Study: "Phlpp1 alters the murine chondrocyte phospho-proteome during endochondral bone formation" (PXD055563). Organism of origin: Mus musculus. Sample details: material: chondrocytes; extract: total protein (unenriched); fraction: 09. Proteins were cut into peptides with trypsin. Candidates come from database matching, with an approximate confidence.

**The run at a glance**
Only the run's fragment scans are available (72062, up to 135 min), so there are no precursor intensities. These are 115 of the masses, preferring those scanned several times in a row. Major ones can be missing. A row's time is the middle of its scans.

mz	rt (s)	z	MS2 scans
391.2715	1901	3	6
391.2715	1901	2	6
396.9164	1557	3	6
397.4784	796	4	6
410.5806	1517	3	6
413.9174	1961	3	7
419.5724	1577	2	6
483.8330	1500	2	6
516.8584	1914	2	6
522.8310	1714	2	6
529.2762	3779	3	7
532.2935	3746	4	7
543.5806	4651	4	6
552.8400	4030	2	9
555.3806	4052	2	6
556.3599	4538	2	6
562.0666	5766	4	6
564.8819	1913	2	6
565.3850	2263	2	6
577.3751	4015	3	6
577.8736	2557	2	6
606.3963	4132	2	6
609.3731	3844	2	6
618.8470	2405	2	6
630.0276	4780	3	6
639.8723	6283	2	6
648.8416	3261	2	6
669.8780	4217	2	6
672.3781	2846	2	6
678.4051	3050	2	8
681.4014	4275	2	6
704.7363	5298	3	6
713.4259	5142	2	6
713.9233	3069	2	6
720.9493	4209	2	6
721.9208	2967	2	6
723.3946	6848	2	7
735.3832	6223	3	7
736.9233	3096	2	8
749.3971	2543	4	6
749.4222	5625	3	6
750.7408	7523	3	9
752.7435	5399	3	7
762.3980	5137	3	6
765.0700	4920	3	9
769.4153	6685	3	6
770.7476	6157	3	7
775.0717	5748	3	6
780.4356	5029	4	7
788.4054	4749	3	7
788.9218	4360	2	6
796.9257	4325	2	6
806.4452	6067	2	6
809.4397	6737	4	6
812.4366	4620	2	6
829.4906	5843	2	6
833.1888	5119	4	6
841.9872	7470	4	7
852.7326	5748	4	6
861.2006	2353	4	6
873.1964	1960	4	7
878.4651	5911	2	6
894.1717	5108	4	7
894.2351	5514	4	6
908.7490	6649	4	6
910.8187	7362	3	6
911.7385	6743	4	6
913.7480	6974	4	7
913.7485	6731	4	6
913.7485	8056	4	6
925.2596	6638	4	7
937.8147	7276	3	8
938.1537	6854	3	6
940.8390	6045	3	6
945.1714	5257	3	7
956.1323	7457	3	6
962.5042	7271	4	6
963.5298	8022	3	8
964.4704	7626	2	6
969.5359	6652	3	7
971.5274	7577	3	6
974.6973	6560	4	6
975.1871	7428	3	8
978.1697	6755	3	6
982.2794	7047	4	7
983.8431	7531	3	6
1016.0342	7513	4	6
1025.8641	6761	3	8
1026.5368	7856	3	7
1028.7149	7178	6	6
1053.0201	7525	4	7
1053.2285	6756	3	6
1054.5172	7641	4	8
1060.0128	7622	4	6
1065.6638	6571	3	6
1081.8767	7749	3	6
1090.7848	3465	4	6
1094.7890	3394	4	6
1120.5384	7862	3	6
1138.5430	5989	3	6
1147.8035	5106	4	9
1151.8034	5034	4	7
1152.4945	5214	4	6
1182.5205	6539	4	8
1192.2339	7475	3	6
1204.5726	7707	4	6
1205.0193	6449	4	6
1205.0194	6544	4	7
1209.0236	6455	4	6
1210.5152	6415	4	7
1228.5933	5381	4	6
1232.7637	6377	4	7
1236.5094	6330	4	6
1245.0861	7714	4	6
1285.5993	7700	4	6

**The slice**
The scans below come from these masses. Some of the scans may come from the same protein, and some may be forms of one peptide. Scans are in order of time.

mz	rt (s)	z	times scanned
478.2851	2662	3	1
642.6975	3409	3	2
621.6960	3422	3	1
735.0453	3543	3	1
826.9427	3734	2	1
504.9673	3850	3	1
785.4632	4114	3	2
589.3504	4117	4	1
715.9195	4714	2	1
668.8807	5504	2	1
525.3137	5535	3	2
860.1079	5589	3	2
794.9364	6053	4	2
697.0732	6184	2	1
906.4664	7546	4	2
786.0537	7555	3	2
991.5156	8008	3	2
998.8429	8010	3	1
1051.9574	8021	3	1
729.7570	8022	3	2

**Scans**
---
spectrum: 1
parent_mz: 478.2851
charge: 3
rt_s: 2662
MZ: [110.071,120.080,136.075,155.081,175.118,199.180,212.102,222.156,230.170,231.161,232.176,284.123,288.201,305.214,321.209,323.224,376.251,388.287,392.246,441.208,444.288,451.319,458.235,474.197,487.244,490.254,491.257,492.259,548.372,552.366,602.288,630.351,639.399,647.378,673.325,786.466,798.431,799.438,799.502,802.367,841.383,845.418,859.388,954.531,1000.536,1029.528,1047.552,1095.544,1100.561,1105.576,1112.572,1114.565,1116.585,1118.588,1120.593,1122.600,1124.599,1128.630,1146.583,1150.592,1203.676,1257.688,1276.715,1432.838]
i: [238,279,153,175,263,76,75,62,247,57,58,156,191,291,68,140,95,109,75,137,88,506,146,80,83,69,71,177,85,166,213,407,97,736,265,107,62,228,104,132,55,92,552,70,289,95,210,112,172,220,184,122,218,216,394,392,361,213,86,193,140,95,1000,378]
Annotation: b3 = 647.378, y1 = 451.319, b3-17 = 630.351, prec = 1432.838, tag ion = 305.214, Imm-F = 120.080, y2 = 552.366, y4 = 786.466, y3 = 639.399, b1^2 = 231.161
Hits:
  [TMTpro]-RADFSTK[TMTpro] 0.99
Protein: DNA mismatch repair protein Msh2 (Msh2, P43247)

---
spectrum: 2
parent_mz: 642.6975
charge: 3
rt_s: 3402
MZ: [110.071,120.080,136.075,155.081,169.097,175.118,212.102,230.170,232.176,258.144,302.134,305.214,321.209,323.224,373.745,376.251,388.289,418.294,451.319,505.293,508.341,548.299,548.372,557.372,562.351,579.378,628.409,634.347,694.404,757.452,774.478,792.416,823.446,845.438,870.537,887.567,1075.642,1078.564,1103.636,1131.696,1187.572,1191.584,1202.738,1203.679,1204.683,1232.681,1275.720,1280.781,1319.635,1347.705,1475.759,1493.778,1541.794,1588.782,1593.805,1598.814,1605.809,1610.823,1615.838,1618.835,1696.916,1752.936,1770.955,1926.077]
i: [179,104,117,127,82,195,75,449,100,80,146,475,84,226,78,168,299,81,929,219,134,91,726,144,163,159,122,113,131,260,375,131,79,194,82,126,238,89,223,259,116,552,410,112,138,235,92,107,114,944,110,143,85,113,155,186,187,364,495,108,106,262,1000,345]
Annotation: b9 = 1347.705, y1 = 451.319, tag ion = 305.214, b4 = 774.478, prec = 1926.077, b4-17 = 757.452, a7 = 1075.642, b8 = 1232.681, b3^2 = 323.224, b7 = 1103.636, y2-17 = 562.351, y2 = 579.378, b2-17 = 557.372, a8 = 1204.683, y3 = 694.404, b5 = 887.567, b3-17 = 628.409, b10 = 1475.759, b5-17 = 870.537, y4 = 823.446
Hits:
  [TMTpro]-RIAELSEEDQK[TMTpro] 0.99
Protein: GTP-binding protein 4 (Gtpbp4, Q99ME9)

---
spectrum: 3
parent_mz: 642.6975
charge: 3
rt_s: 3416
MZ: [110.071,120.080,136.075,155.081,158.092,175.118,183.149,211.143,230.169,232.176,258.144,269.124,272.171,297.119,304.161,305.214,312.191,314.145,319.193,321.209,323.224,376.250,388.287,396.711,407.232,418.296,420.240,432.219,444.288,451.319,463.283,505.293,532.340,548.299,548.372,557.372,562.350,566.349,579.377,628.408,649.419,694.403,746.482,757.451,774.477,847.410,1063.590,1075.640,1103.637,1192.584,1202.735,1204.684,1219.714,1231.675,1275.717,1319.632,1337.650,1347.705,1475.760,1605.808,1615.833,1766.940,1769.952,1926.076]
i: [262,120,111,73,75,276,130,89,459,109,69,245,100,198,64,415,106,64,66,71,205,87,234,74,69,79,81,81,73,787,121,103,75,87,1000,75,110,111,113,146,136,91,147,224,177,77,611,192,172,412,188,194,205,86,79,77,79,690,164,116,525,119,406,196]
Same precursor as scan 2 and at about the same time. The peaks in common include scan 2's b3^2, b4, b7, b9, b10, y1, y2 and y3.
Annotation: y1 = 451.319, b9 = 1347.705, tag ion = 305.214, b4-17 = 757.451, b3^2 = 323.224, prec = 1926.076, a7 = 1075.640, b4 = 774.477, b7 = 1103.637, b10 = 1475.760, a4 = 746.482, b3-17 = 628.408, y2 = 579.377, y2-17 = 562.350, y3 = 694.403, b2-17 = 557.372, b5^2 = 444.288
Hits:
  [TMTpro]-RIAELSEEDQK[TMTpro] 0.99
Protein: GTP-binding protein 4 (Gtpbp4, Q99ME9)

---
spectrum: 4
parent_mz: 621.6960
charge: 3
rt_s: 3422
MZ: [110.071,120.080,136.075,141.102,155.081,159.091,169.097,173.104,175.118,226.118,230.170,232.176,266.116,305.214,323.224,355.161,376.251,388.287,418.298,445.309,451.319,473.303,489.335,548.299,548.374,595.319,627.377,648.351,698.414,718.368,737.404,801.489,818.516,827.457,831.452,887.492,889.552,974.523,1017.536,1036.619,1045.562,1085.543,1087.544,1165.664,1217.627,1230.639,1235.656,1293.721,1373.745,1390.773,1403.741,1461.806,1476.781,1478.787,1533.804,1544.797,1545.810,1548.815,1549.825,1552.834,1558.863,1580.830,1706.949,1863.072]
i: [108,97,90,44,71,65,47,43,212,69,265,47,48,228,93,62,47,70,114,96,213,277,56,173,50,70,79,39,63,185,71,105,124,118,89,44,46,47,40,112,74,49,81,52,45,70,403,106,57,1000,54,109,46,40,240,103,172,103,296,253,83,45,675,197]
Annotation: y10 = 1390.773, b2 = 473.303, tag ion = 305.214, y1 = 175.118, prec = 1863.072, y4 = 818.516, b6 = 827.457, y6 = 1036.619, y11 = 1461.806, y9 = 1293.721, y4-17 = 801.489, Imm-F = 120.080, a2 = 445.309, b4 = 627.377, b8 = 1045.562, int APG = 226.118, b5 = 698.414, int PGAE = 355.161, y10-17 = 1373.745, y7 = 1165.664, b7 = 974.523, y5 = 889.552
Hits:
  [TMTpro]-PAPGAEFAPNK[TMTpro]R 0.99
Protein: Non-POU domain-containing octamer-binding protein (Nono, Q99K48)

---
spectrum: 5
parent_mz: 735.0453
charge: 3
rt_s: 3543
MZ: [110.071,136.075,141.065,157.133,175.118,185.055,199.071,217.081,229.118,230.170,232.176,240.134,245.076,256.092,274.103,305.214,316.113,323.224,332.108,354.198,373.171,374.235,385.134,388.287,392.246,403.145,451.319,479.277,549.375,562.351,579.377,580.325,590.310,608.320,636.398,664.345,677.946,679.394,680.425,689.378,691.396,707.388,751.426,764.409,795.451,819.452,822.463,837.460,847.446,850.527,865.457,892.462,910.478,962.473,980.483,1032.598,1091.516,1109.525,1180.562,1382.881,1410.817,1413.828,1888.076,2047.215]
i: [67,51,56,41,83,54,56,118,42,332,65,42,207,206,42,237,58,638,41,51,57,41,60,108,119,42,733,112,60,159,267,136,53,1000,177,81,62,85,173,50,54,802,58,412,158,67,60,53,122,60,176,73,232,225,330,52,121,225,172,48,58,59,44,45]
Annotation: b3 = 608.320, b4 = 707.388, y1 = 451.319, b5 = 764.409, b7 = 980.483, y2 = 579.377, tag ion = 305.214, y5 = 910.478, b8 = 1109.525, b7-18 = 962.473, int DE = 245.076, int GTD-18 = 256.092, b6 = 865.457, y3 = 680.425, b9 = 1180.562, y2-17 = 562.351, y4 = 795.451, a3 = 580.325, b6-18 = 847.446, b8-18 = 1091.516, b1 = 392.246, int SE = 217.081, b2 = 479.277, a4 = 679.394, y5-18 = 892.462, int DEA = 316.113, int SEVG = 373.171, int SE-18 = 199.071, a6 = 837.460, b3-18 = 590.310, b4-18 = 689.378, int GTD = 274.103, int EV = 229.118, int GTDE = 403.145, int DDT = 332.108
Hits:
  [TMTpro]-SSEVGTDEALDDTQK[TMTpro] 0.99
Protein: STE20-like serine/threonine-protein kinase (Slk, O54988)

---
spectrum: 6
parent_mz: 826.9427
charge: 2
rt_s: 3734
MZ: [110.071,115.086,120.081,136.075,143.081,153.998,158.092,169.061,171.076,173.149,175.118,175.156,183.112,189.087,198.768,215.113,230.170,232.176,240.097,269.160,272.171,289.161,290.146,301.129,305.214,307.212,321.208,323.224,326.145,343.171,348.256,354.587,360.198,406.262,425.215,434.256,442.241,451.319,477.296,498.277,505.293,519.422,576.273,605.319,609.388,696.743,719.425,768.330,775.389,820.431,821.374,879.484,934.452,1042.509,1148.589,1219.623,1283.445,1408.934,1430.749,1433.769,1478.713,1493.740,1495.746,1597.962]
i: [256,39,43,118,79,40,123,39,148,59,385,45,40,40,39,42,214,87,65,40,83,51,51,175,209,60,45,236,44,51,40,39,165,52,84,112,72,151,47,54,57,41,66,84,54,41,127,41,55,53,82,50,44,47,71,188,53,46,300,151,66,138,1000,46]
Annotation: y1 = 175.118, tag ion = 305.214, y13 = 1219.623, y4 = 360.198, b4 = 719.425, y1-17 = 158.092, b1 = 434.256, y9 = 821.374, y12 = 1148.589, y6 = 576.273, b2 = 505.293, a1 = 406.262, y3 = 289.161, y4-17 = 343.171, a2 = 477.296, y10 = 934.452, y2-17 = 215.113
Hits:
  [TMTpro]-EATLLASSSEAGGR 0.99
Protein: DNA-directed RNA polymerase I subunit RPA34 (Polr1g, Q76KJ5)

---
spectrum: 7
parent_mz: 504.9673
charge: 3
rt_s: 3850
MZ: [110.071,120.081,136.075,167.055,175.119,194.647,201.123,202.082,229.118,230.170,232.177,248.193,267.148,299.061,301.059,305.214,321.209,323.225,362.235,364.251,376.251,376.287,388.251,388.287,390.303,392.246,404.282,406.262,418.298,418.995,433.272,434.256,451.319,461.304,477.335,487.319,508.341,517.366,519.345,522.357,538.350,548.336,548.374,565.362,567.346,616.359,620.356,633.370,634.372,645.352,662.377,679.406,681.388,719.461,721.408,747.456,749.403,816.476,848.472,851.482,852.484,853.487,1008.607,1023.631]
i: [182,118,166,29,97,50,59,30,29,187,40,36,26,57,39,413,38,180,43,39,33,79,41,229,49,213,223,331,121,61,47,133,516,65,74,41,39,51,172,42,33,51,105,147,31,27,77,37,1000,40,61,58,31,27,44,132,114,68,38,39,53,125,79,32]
Annotation: b3 = 634.372, y1 = 451.319, tag ion = 305.214, b1 = 406.262, b2 = 519.345, y2 = 565.362, b4 = 747.456, b5-18 = 816.476, y3-17 = 662.377, y3 = 679.406, y2-17 = 548.336, a4 = 719.461, b3-18 = 616.359
Hits:
  [TMTpro]-TIDLSNNK[TMTpro] 0.99
Protein: Leucine-rich repeat-containing protein 57 (Lrrc57, Q9D1G5)

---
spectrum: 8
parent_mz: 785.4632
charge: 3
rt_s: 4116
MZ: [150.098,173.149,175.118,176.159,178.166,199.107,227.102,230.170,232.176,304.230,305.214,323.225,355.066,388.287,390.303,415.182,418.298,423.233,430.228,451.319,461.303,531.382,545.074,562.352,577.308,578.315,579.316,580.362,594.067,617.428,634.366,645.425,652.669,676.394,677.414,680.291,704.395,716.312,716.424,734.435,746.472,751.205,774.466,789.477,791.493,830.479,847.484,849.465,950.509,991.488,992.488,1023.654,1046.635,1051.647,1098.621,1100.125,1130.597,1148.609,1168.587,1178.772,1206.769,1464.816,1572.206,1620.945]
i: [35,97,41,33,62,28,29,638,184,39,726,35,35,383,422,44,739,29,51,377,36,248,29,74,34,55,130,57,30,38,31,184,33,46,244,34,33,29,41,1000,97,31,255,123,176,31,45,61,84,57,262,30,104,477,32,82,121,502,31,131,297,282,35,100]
Annotation: y4 = 734.435, b1 = 418.298, tag ion = 305.214, y8 = 1148.609, a1 = 390.303, y1 = 451.319, b5 = 1206.769, b4 = 774.466, b2 = 531.382, y3 = 677.414, b3 = 645.425, a5 = 1178.772, int LNEK[TMTpro] = 789.477, y8-18 = 1130.597, b9 = 1620.945, a4 = 746.472, y6 = 950.509, y2-18 = 562.352, y5 = 849.465, y2 = 580.362, int NEK[TMTpro] = 676.394, int PTTD = 415.182, y4-18 = 716.424, a3 = 617.428, b10-18^2 = 830.479, int PE = 227.102, int PT = 199.107
Hits:
  [TMTpro]-ILNEK[TMTpro]PTTDGPEK[TMTpro] 0.99
Protein: STE20-like serine/threonine-protein kinase (Slk, O54988)

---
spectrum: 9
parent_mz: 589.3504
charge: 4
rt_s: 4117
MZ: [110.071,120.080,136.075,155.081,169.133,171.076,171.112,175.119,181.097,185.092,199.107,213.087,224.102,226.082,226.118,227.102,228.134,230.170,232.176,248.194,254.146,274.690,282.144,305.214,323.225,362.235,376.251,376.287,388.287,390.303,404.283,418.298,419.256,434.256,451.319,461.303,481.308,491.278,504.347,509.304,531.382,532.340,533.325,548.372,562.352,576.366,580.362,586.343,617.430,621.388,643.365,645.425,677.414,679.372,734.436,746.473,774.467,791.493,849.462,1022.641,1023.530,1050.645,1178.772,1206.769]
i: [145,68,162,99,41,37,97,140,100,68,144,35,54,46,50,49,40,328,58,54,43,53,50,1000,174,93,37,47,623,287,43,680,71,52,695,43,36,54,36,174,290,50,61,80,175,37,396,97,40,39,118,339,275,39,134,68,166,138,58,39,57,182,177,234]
Same neutral mass as scan 8, in a different charge state and at about the same time. Shared peaks include that scan's b3, b4, b5, y1, y2, y3, y4 and y5.
Annotation: tag ion = 305.214, y1 = 451.319, b1 = 418.298, y2 = 580.362, b3 = 645.425, b2 = 531.382, a1 = 390.303, y3 = 677.414, b5 = 1206.769, a5 = 1178.772, y2-18 = 562.352, b4 = 774.467, int PT = 199.107, y4 = 734.436, int PT-18 = 181.097, int GP = 155.081, int PT-28 = 171.112, a4 = 746.473, y5 = 849.462, int PE = 227.102, int LN = 228.134, a3 = 617.430
Hits:
  [TMTpro]-ILNEK[TMTpro]PTTDGPEK[TMTpro] 0.99
Protein: STE20-like serine/threonine-protein kinase (Slk, O54988)

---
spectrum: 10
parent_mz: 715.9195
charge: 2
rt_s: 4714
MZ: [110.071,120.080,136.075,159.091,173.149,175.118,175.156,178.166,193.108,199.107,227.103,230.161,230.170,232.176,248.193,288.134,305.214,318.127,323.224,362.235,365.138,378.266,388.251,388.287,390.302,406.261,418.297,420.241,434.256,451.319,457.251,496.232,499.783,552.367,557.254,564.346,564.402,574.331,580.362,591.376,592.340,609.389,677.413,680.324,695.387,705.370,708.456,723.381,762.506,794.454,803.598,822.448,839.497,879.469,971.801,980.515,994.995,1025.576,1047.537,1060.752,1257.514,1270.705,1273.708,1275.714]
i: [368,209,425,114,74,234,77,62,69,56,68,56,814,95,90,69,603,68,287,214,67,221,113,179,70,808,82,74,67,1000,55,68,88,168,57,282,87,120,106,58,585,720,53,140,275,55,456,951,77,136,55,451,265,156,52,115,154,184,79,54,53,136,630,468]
Annotation: y1 = 451.319, b3 = 723.381, b1 = 406.261, y3 = 609.389, tag ion = 305.214, b2 = 592.340, y4 = 708.456, b4 = 822.448, a2 = 564.346, a3 = 695.387, y5 = 839.497, a1 = 378.266, y6 = 1025.576, y2 = 552.367, b5 = 879.469, a4 = 794.454, b2-18 = 574.331, b6 = 980.515, Imm-W = 159.091, int WM = 318.127, y3-18 = 591.376, b3-18 = 705.370
Hits:
  [TMTpro]-TWMVGTK[TMTpro] 0.99
Protein: EH domain-containing protein 2 (Ehd2, Q8BH64)

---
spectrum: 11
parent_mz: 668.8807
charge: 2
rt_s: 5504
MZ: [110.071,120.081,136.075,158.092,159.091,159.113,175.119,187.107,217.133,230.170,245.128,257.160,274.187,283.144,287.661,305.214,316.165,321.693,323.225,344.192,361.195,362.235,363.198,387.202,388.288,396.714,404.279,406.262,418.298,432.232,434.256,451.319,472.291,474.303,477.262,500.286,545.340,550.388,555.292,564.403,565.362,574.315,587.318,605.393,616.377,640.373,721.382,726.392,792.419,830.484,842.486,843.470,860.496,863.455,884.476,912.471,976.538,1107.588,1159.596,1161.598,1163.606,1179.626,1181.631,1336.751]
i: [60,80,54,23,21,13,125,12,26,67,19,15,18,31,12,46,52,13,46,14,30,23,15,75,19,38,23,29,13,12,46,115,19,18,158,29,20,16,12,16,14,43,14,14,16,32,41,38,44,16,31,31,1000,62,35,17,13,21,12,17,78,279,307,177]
Annotation: y8 = 860.496, prec = 1336.751, b2 = 477.262, y1 = 175.119, Imm-F = 120.081, int PFAA = 387.202, b6 = 863.455, int PFA = 316.165, tag ion = 305.214, b5 = 792.419, b3 = 574.315, b4 = 721.382, y8-18 = 842.486, y8-17 = 843.470, int PFAAL = 500.286, int PF-28 = 217.133, y1-17 = 158.092, b1 = 362.235, y5 = 545.340, int PF = 245.128, y4 = 474.303, y2 = 274.187, y6 = 616.377, y2-17 = 257.160, y3-17 = 344.192, int PFAALS = 587.318, int SV-28 = 159.113, b7 = 976.538, int SV = 187.107
Hits:
  [TMTpro]-GDPFAALSVR 0.99
Protein: N-terminal kinase-like protein (Scyl1, Q9EQC5)

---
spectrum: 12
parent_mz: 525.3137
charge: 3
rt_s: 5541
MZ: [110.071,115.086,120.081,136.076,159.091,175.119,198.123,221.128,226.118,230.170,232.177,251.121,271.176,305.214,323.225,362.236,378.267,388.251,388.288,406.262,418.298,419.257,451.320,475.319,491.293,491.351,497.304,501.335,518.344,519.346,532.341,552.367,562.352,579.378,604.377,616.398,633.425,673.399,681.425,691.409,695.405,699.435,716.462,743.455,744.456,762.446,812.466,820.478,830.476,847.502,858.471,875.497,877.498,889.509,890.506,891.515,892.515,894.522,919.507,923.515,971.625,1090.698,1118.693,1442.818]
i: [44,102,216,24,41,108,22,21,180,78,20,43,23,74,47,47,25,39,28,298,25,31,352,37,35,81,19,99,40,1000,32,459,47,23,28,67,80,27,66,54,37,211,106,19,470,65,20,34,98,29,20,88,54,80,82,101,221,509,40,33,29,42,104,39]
Annotation: b2 = 519.346, b4 = 744.456, y2 = 552.367, y1 = 451.320, b1 = 406.262, Imm-F = 120.081, y3 = 699.435, int PQ = 226.118, a4 = 716.462, b2-18 = 501.335, y4 = 830.476, b5 = 875.497, a2 = 491.351, tag ion = 305.214, b3 = 616.398, y3-18 = 681.425, a5 = 847.502, a1 = 378.267, int PQ-28 = 198.123, b5-17 = 858.471, y4-18 = 812.466
Hits:
  [TMTpro]-TLPQMFTK[TMTpro] 0.99
Protein: Protein transport protein Sec24A (Sec24a, Q3U2P1)

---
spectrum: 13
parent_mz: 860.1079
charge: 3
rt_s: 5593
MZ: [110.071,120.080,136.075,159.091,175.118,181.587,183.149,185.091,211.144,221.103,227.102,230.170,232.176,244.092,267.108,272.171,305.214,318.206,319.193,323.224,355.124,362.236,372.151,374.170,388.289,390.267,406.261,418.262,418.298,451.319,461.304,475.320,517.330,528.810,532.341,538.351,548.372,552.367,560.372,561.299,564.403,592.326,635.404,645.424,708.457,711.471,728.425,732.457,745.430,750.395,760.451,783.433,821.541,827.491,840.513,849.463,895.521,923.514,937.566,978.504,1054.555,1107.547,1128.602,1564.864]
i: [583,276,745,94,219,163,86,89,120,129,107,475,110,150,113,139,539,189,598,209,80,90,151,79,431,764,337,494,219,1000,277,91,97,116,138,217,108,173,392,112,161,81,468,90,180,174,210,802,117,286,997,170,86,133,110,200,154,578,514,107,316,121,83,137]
Annotation: y1 = 451.319, b5 = 760.451, y4 = 732.457, Imm-Y = 136.075, b6 = 923.514, tag ion = 305.214, y3 = 635.404, b7 = 1054.555, b1 = 418.298, y2 = 538.351, y3^2 = 318.206, a6 = 895.521, int AQGN[Deamidated] = 372.151, b3 = 532.341, b2 = 475.320, b4 = 645.424
Hits:
  [TMTpro]-LGGLDYMYSAQGN[Deamidated]GGGPPSK[TMTpro] 0.80
  [TMTpro]-LGGLDYMYSAQ[Deamidated]GNGGGPPSK[TMTpro] 0.10
Protein: N-terminal kinase-like protein (Scyl1, Q9EQC5)

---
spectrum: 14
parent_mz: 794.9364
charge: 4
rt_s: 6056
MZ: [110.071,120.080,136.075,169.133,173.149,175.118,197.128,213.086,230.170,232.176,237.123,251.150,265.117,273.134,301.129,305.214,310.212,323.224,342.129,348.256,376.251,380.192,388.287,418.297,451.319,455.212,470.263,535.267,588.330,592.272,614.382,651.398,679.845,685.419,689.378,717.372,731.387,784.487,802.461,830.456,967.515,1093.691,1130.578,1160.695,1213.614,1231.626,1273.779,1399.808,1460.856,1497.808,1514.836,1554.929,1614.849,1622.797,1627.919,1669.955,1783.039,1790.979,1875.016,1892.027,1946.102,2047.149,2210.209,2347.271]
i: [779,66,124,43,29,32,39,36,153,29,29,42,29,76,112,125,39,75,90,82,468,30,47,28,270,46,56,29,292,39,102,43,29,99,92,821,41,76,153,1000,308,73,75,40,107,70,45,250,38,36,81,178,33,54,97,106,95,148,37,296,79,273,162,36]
Annotation: b5 = 830.456, b4 = 717.372, Imm-H = 110.071, b1 = 376.251, b6 = 967.515, b3 = 588.330, y15 = 2047.149, y1 = 451.319, y11 = 1554.929, y16 = 2210.209, a5 = 802.461, tag ion = 305.214, Imm-Y = 136.075, int HY = 301.129, b8-18 = 1213.614, y12 = 1669.955, y2 = 614.382, y3 = 685.419, y13 = 1783.039, a4 = 689.378, int PDE = 342.129, a1 = 348.256, y14 = 1946.102, int HY-28 = 273.134, y4 = 784.487, b7 = 1130.578, y7 = 1093.691, b8 = 1231.626, Imm-F = 120.080, b11 = 1622.797, int PDEL = 455.212, int PV-28 = 169.133, int LH = 251.150, int PDELH = 592.272, int PV = 197.128, int PVI = 310.212, int PD = 213.086, y17 = 2347.271, int ELH = 380.192, int YT = 265.117, int YT-28 = 237.123
Hits:
  [TMTpro]-APDELHYTYLDTFGRPVIVAYK[TMTpro] 0.99
Protein: Dolichyl-diphosphooligosaccharide--protein glycosyltransferase subunit 1 (Rpn1, Q91YQ5)

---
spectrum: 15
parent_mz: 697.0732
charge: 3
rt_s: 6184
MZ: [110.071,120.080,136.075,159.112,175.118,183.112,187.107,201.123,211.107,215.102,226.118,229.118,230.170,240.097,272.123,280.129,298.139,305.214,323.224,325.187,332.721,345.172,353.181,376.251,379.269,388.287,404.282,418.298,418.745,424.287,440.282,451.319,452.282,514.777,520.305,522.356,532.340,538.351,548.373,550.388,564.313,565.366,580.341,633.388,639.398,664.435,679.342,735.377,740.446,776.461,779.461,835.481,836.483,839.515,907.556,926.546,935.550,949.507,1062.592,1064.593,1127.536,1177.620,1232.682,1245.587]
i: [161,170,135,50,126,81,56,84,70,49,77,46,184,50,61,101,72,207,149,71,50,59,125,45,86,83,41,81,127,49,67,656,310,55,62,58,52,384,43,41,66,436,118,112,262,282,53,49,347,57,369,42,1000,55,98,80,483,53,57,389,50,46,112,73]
Annotation: b5 = 836.483, y1 = 451.319, b6 = 935.550, b2 = 565.366, b7 = 1064.593, y2 = 538.351, b4 = 779.461, y4 = 740.446, b1 = 452.282, b3 = 664.435, y3 = 639.398, tag ion = 305.214, Imm-F = 120.080, b9-18 = 1232.682, a6 = 907.556, int VT = 201.123, int VT-18 = 183.112, y6 = 926.546, int VE-18 = 211.107, int VDG = 272.123, int VS = 187.107, y5 = 839.515, int VS-28 = 159.112, int VD = 215.102, a1 = 424.287, int VE = 229.118
Hits:
  [TMTpro]-FIVDGVEVSVTTSK[TMTpro] 0.99
Protein: STE20-like serine/threonine-protein kinase (Slk, O54988)
Apparently also in the isolation window: [TMTpro]-FQPVHDLTIGVEFGAR (3+), giving y1 = 175.118, b2 = 580.341, y7 = 735.377, b4 = 776.461, y9 = 949.507, y10 = 1062.592, y11 = 1177.620

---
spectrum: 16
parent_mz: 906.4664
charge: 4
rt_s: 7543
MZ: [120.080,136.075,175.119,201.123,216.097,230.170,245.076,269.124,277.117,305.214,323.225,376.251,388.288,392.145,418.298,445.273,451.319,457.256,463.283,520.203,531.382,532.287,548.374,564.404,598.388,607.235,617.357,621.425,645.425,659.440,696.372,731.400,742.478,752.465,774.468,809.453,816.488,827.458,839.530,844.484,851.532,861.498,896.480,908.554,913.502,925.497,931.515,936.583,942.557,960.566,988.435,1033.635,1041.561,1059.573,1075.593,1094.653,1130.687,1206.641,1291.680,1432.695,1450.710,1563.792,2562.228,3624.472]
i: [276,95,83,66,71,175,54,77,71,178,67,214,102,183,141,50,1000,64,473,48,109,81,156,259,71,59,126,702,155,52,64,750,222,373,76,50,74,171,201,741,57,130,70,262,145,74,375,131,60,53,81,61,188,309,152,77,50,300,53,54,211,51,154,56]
Annotation: y1 = 451.319, b5 = 731.400, b6 = 844.484, y3 = 621.425, b2 = 463.283, b7 = 931.515, y4 = 752.465, b8 = 1059.573, b9 = 1206.641, Imm-F = 120.080, y6 = 908.554, y2 = 564.404, b1 = 376.251, b11 = 1450.710, b8-18 = 1041.561, int FED = 392.145, tag ion = 305.214, b6-17 = 827.458, b7-18 = 913.502, b4 = 617.357, y8 = 1094.653, int PGN = 269.124, a6 = 816.488, int SQ = 216.097, int FE = 277.117, int LS = 201.123, y5 = 851.532, b11-18 = 1432.695, int ED = 245.076, b12 = 1563.792, b2-18 = 445.273, int QFED = 520.203
Hits:
  [TMTpro]-ASPGNLSQFEDILFGNNDM[Oxidation]SASVGVMGIK[TMTpro] 0.99
Protein: DNA mismatch repair protein Msh2 (Msh2, P43247)

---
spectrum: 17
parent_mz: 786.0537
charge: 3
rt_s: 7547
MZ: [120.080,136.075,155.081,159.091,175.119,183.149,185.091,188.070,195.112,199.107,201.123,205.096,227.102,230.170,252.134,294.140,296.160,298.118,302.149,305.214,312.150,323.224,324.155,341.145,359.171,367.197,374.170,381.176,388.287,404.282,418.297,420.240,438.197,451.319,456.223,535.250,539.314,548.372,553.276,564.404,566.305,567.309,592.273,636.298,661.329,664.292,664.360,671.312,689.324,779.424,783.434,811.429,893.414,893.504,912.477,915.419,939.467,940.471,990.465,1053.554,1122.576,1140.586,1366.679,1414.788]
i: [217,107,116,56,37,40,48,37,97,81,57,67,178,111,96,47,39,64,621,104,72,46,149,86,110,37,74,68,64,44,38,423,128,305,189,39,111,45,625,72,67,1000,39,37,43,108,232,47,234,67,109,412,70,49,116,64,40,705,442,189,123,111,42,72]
Annotation: b2 = 567.309, b5 = 940.471, y5 = 553.276, y2 = 302.149, y10 = 990.465, b1 = 420.240, b4 = 811.429, b3 = 664.360, Imm-F = 120.080, y4 = 456.223, b6 = 1053.554, int PE = 227.102, int PEP = 324.155, int PPEGG = 438.197, b7-18 = 1122.576, int GP = 155.081, a5 = 912.477, b7 = 1140.586, a2 = 539.314, y3 = 359.171, a4 = 783.434, tag ion = 305.214, int PP = 195.112, int GPP = 252.134, int PEGG = 341.145, int PE-28 = 199.107, int PFE = 374.170, y9 = 893.414, int PPEG = 381.176, y1 = 205.096, int LS = 201.123, Imm-W = 159.091, int SP = 185.091, b9 = 1366.679, int PPEGGP = 535.250
Hits:
  [TMTpro]-DFPFELSPEPPEGGPPGPW 0.99
Protein: N-terminal kinase-like protein (Scyl1, Q9EQC5)

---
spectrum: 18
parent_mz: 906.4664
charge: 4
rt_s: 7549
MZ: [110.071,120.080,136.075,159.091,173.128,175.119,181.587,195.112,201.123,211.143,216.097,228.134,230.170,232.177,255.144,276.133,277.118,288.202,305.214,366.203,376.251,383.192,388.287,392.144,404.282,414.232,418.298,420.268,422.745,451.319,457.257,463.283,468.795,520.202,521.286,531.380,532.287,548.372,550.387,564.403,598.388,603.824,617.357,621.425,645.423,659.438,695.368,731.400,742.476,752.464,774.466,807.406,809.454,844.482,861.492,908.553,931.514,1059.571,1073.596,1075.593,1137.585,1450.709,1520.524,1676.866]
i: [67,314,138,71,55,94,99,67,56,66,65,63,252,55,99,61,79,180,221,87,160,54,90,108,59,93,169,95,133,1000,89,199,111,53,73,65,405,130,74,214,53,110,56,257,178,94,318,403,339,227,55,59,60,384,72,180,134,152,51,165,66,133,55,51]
The same precursor as scan 16 and at about the same time. The peaks in common include scan 16's b7, b8, b11, y1, y2, y3, y4 and y6.
Annotation: y1 = 451.319, b5 = 731.400, b6 = 844.482, Imm-F = 120.080, y3 = 621.425, y4 = 752.464, tag ion = 305.214, y2 = 564.403, b2 = 463.283, y6 = 908.553, b1 = 376.251, b8 = 1059.571, b7 = 931.514, b11 = 1450.709, int FED = 392.144, int FE = 277.118, int SQ = 216.097, int NL = 228.134, int QF = 276.133, b4 = 617.357, int LS = 201.123, int LS-28 = 173.128, int QFED = 520.202, b13 = 1676.866
Hits:
  [TMTpro]-ASPGNLSQFEDILFGNNDM[Oxidation]SASVGVMGIK[TMTpro] 0.99
Protein: DNA mismatch repair protein Msh2 (Msh2, P43247)

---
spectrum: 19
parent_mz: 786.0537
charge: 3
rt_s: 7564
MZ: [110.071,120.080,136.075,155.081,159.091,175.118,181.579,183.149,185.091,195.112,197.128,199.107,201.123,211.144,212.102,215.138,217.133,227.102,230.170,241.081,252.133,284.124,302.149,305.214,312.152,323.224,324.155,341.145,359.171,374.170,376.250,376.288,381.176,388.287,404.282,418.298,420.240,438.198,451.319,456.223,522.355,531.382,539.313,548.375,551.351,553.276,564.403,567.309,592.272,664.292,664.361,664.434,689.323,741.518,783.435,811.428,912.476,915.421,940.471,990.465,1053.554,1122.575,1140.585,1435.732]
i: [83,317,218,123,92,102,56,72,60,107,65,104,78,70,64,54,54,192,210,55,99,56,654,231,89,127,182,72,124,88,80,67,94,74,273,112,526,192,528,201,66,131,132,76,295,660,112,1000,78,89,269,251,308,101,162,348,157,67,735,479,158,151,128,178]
The same precursor as scan 17 and at about the same time. Shared peaks include scan 17's b5, b6, b7, y2, y3, y4, y5 and y10.
Annotation: b2 = 567.309, b5 = 940.471, y5 = 553.276, y2 = 302.149, b1 = 420.240, y10 = 990.465, b4 = 811.428, Imm-F = 120.080, b3 = 664.361, tag ion = 305.214, y4 = 456.223, int PE = 227.102, int PPEGG = 438.198, int PEP = 324.155, a4 = 783.435, b6 = 1053.554, a5 = 912.476, b7-18 = 1122.575, a2 = 539.313, b7 = 1140.585, y3 = 359.171, int GP = 155.081, int PP = 195.112, int PE-28 = 199.107, int GPP = 252.133, int PPEG = 381.176, Imm-W = 159.091, int PFE = 374.170, int LS = 201.123, int PEGG = 341.145, int GGP = 212.102, int SP = 185.091, int PEG = 284.124
Hits:
  [TMTpro]-DFPFELSPEPPEGGPPGPW 0.99
Protein: N-terminal kinase-like protein (Scyl1, Q9EQC5)

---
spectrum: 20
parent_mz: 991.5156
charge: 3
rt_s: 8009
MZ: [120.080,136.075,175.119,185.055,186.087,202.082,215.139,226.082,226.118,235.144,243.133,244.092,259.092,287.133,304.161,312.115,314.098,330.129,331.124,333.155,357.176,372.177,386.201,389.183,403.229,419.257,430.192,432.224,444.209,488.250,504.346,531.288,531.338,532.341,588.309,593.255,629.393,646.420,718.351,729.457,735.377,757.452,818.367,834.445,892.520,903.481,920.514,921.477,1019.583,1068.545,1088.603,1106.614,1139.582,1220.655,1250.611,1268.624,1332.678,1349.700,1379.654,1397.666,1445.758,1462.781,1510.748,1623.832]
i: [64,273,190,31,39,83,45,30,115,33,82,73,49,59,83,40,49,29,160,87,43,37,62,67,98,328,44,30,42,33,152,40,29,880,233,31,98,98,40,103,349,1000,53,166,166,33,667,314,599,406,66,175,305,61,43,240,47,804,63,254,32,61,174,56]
Annotation: b4 = 757.452, b2 = 532.341, b9 = 1349.700, b5 = 920.514, b6 = 1019.583, y9 = 1068.545, y6 = 735.377, b1 = 419.257, y8 = 921.477, y10 = 1139.582, Imm-Y = 136.075, y12 = 1397.666, y11 = 1268.624, y5 = 588.309, y1 = 175.119, b7 = 1106.614, y13 = 1510.748, y7 = 834.445, a5 = 892.520, int SNE = 331.124, a2 = 504.346, int PQ = 226.118, a4 = 729.457, y3 = 403.229, b3 = 629.393, int FGQ = 333.155, y2 = 304.161, int SN = 202.082, int EL = 243.133, int NE = 244.092, int PQY = 389.183, b7-18 = 1088.603, Imm-F = 120.080, y12-18 = 1379.654, y3-17 = 386.201, b8 = 1220.655, b10 = 1462.781, y2-17 = 287.133, y14 = 1623.832, int EE = 259.092, b9-17 = 1332.678, int EL-28 = 215.139, int VSNE = 430.192, y11-18 = 1250.611, int NEL = 357.176, int SNEL = 444.209, y6-17 = 718.351, y4 = 531.288, int GQ = 186.087, int LEE = 372.177, b5-17 = 903.481, int PQYV = 488.250, b10-17 = 1445.758, int NE-18 = 226.082, int VFGQ = 432.224, int EEA = 330.129
Hits:
  [TMTpro]-NLPQYVSNELLEEAFSVFGQVER 0.99
Protein: Non-POU domain-containing octamer-binding protein (Nono, Q99K48)

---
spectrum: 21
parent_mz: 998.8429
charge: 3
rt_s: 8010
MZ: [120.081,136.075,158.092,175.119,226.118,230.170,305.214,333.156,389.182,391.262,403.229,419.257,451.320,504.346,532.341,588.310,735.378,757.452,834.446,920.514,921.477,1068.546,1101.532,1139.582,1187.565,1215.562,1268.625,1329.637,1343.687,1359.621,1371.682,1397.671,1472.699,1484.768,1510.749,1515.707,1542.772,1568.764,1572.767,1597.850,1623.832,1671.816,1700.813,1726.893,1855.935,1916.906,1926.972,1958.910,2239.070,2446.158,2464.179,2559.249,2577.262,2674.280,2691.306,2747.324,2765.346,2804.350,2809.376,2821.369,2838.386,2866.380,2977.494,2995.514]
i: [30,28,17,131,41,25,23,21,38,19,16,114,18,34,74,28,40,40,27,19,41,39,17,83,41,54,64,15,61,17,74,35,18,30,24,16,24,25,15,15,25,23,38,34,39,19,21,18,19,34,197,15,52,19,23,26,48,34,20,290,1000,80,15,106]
Against scan 20, the neutral mass is about 21.98 Da heavier. The peaks in common include scan 20's y7, y8, y9, y10, y11, y12, y13 and y14. Moved by the same mass: that scan's b9 to 1371.682, b10 to 1484.768.
Annotation: y1 = 175.119, b1 = 419.257, y10 = 1139.582, b9 = 1371.682, b2 = 532.341, y11 = 1268.625, a9 = 1343.687, y8 = 921.477, b4 = 757.452, y6 = 735.378, y9 = 1068.546, b13 = 1855.935, int PQY = 389.182, y12 = 1397.671, b12 = 1726.893, a2 = 504.346, y21-17 = 2446.158, Imm-F = 120.081, b10 = 1484.768, y5 = 588.310, Imm-Y = 136.075, y7 = 834.446, y14 = 1623.832, y13 = 1510.749, tag ion = 305.214, int FGQ = 333.156, b14 = 1926.972, b5 = 920.514, a1 = 391.262, y17-17 = 1958.910, y1-17 = 158.092, y3 = 403.229, b11 = 1597.850, y22-17 = 2559.249
Hits:
  [TMTpro]-NLPQYVSNELLEEAFSVFGQVER and a sodium ion in place of a proton (+21.982 Da), position not fixed by the fragments 0.90
Protein: Non-POU domain-containing octamer-binding protein (Nono, Q99K48)

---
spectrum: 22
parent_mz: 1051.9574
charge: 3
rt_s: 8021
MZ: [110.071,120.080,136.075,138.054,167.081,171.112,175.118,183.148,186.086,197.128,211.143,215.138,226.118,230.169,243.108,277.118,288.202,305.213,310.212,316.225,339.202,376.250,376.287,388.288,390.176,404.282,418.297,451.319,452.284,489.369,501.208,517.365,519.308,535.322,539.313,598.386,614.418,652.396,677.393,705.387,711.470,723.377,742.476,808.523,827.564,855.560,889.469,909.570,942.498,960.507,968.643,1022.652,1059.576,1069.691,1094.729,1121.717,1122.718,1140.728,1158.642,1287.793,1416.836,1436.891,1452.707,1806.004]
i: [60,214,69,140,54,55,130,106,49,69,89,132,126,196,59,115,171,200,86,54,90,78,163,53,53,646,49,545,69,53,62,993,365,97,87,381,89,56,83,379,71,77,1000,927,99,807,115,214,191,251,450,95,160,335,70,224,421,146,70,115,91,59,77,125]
Annotation: b4 = 742.476, b2 = 517.365, y4 = 808.523, b5 = 855.560, b1 = 404.282, y1 = 451.319, b6 = 968.643, b8-18 = 1122.718, y2 = 598.386, b7 = 1069.691, y7 = 1121.717, Imm-F = 120.080, y5 = 909.570, tag ion = 305.213, a1 = 376.287, b8 = 1140.728, int LT = 215.138, int PQ = 226.118, b14 = 1806.004, b9 = 1287.793, int FE = 277.118, int LP-28 = 183.148, a5 = 827.564, y6 = 1022.652, b10 = 1416.836, int LPQ = 339.202, b3 = 614.418, int LP = 211.143, y3 = 711.470, int LT-18 = 197.128, int LPQL = 452.284, int GNA = 243.108, int AV = 171.112, int FGNA = 390.176, a2 = 489.369, int NA = 186.086
Hits:
  [TMTpro]-VLPQLLTAFEFGNAGAVVLTPLFK[TMTpro] 0.99
Protein: N-terminal kinase-like protein (Scyl1, Q9EQC5)

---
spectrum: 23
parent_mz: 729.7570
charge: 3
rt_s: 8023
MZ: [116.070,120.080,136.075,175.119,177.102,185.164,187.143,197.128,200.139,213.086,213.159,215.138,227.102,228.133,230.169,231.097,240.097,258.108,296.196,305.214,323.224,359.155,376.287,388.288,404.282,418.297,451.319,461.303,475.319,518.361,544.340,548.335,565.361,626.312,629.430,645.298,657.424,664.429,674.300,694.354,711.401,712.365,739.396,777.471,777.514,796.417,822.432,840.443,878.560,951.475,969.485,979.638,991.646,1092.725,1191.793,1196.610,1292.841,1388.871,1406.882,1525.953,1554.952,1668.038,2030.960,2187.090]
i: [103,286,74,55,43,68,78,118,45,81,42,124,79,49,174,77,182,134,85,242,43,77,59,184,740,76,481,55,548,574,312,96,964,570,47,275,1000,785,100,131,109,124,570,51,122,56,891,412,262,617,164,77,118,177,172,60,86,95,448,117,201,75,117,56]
Annotation: y2 = 565.361, b5-18 = 822.432, y3 = 664.429, b1 = 404.282, b6-18 = 951.475, b3 = 626.312, b4 = 739.396, b2 = 475.319, y1 = 451.319, b5 = 840.443, y5 = 878.560, tag ion = 305.214, int EQ-18 = 240.097, b6 = 969.485, int EQ = 258.108, int IT = 215.138, y4 = 777.514, int IT-18 = 197.128, y6 = 991.646, a4 = 711.401, y2-17 = 548.335, int TE-18 = 213.086, int IT-28 = 187.143, int TEQ = 359.155, int TE = 231.097, int VL-28 = 185.164, b8 = 1196.610, a1 = 376.287, int QV = 228.133, int QV-28 = 200.139, int VL = 213.159
Hits:
  [TMTpro]-VAC[Trioxidation]ITEQVLTLVNK[TMTpro] 0.90
Protein: Dolichyl-diphosphooligosaccharide--protein glycosyltransferase subunit 1 (Rpn1, Q91YQ5)

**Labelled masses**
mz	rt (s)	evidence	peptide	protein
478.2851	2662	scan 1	[TMTpro]-RADFSTK[TMTpro]	Msh2
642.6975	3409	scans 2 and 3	[TMTpro]-RIAELSEEDQK[TMTpro]	Gtpbp4
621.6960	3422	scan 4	[TMTpro]-PAPGAEFAPNK[TMTpro]R	Nono
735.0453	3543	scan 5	[TMTpro]-SSEVGTDEALDDTQK[TMTpro]	Slk
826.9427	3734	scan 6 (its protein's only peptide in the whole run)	[TMTpro]-EATLLASSSEAGGR	Polr1g (rests on one peptide)
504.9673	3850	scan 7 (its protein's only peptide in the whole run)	[TMTpro]-TIDLSNNK[TMTpro]	Lrrc57 (rests on one peptide)
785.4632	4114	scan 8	[TMTpro]-ILNEK[TMTpro]PTTDGPEK[TMTpro]	Slk
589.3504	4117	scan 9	[TMTpro]-ILNEK[TMTpro]PTTDGPEK[TMTpro]	Slk
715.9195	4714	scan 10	[TMTpro]-TWMVGTK[TMTpro]	Ehd2
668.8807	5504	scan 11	[TMTpro]-GDPFAALSVR	Scyl1
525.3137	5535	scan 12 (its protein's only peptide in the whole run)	[TMTpro]-TLPQMFTK[TMTpro]	Sec24a (rests on one peptide)
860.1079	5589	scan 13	[TMTpro]-LGGLDYMYSAQGN[Deamidated]GGGPPSK[TMTpro] (uncertain)	Scyl1
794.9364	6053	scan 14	[TMTpro]-APDELHYTYLDTFGRPVIVAYK[TMTpro]	Rpn1
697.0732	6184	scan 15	[TMTpro]-FIVDGVEVSVTTSK[TMTpro]	Slk
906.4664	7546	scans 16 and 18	[TMTpro]-ASPGNLSQFEDILFGNNDM[Oxidation]SASVGVMGIK[TMTpro]	Msh2
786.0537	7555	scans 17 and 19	[TMTpro]-DFPFELSPEPPEGGPPGPW	Scyl1
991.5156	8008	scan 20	[TMTpro]-NLPQYVSNELLEEAFSVFGQVER	Nono
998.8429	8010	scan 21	[TMTpro]-NLPQYVSNELLEEAFSVFGQVER plus a sodium ion in place of a proton (+21.982 Da), site not determined	Nono
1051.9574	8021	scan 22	[TMTpro]-VLPQLLTAFEFGNAGAVVLTPLFK[TMTpro]	Scyl1
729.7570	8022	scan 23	[TMTpro]-VAC[Trioxidation]ITEQVLTLVNK[TMTpro]	Rpn1

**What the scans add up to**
- Scans 1, 16 and 18: 2 peptides of DNA mismatch repair protein Msh2 (Msh2, P43247). These scans cover residues 123-151 and 229-235 of its 935 residues.
- Scans 4, 20 and 21: 2 peptides of Non-POU domain-containing octamer-binding protein (Nono, Q99K48). These scans cover residues 156-178 and 459-470 of its 473 residues.
- Scans 5, 8, 9 and 15: 3 peptides of STE20-like serine/threonine-protein kinase (Slk, O54988). These scans cover residues 380-392, 542-556 and 796-809 of its 1233 residues.
- Scans 11, 13, 17, 19 and 22: 4 peptides of N-terminal kinase-like protein (Scyl1, Q9EQC5). These scans cover residues 11-29, 157-176, 313-336 and 732-741 of its 806 residues.
- Scans 14 and 23: 2 peptides of Dolichyl-diphosphooligosaccharide--protein glycosyltransferase subunit 1 (Rpn1, Q91YQ5). These scans cover residues 393-414 and 476-489 of its 608 residues.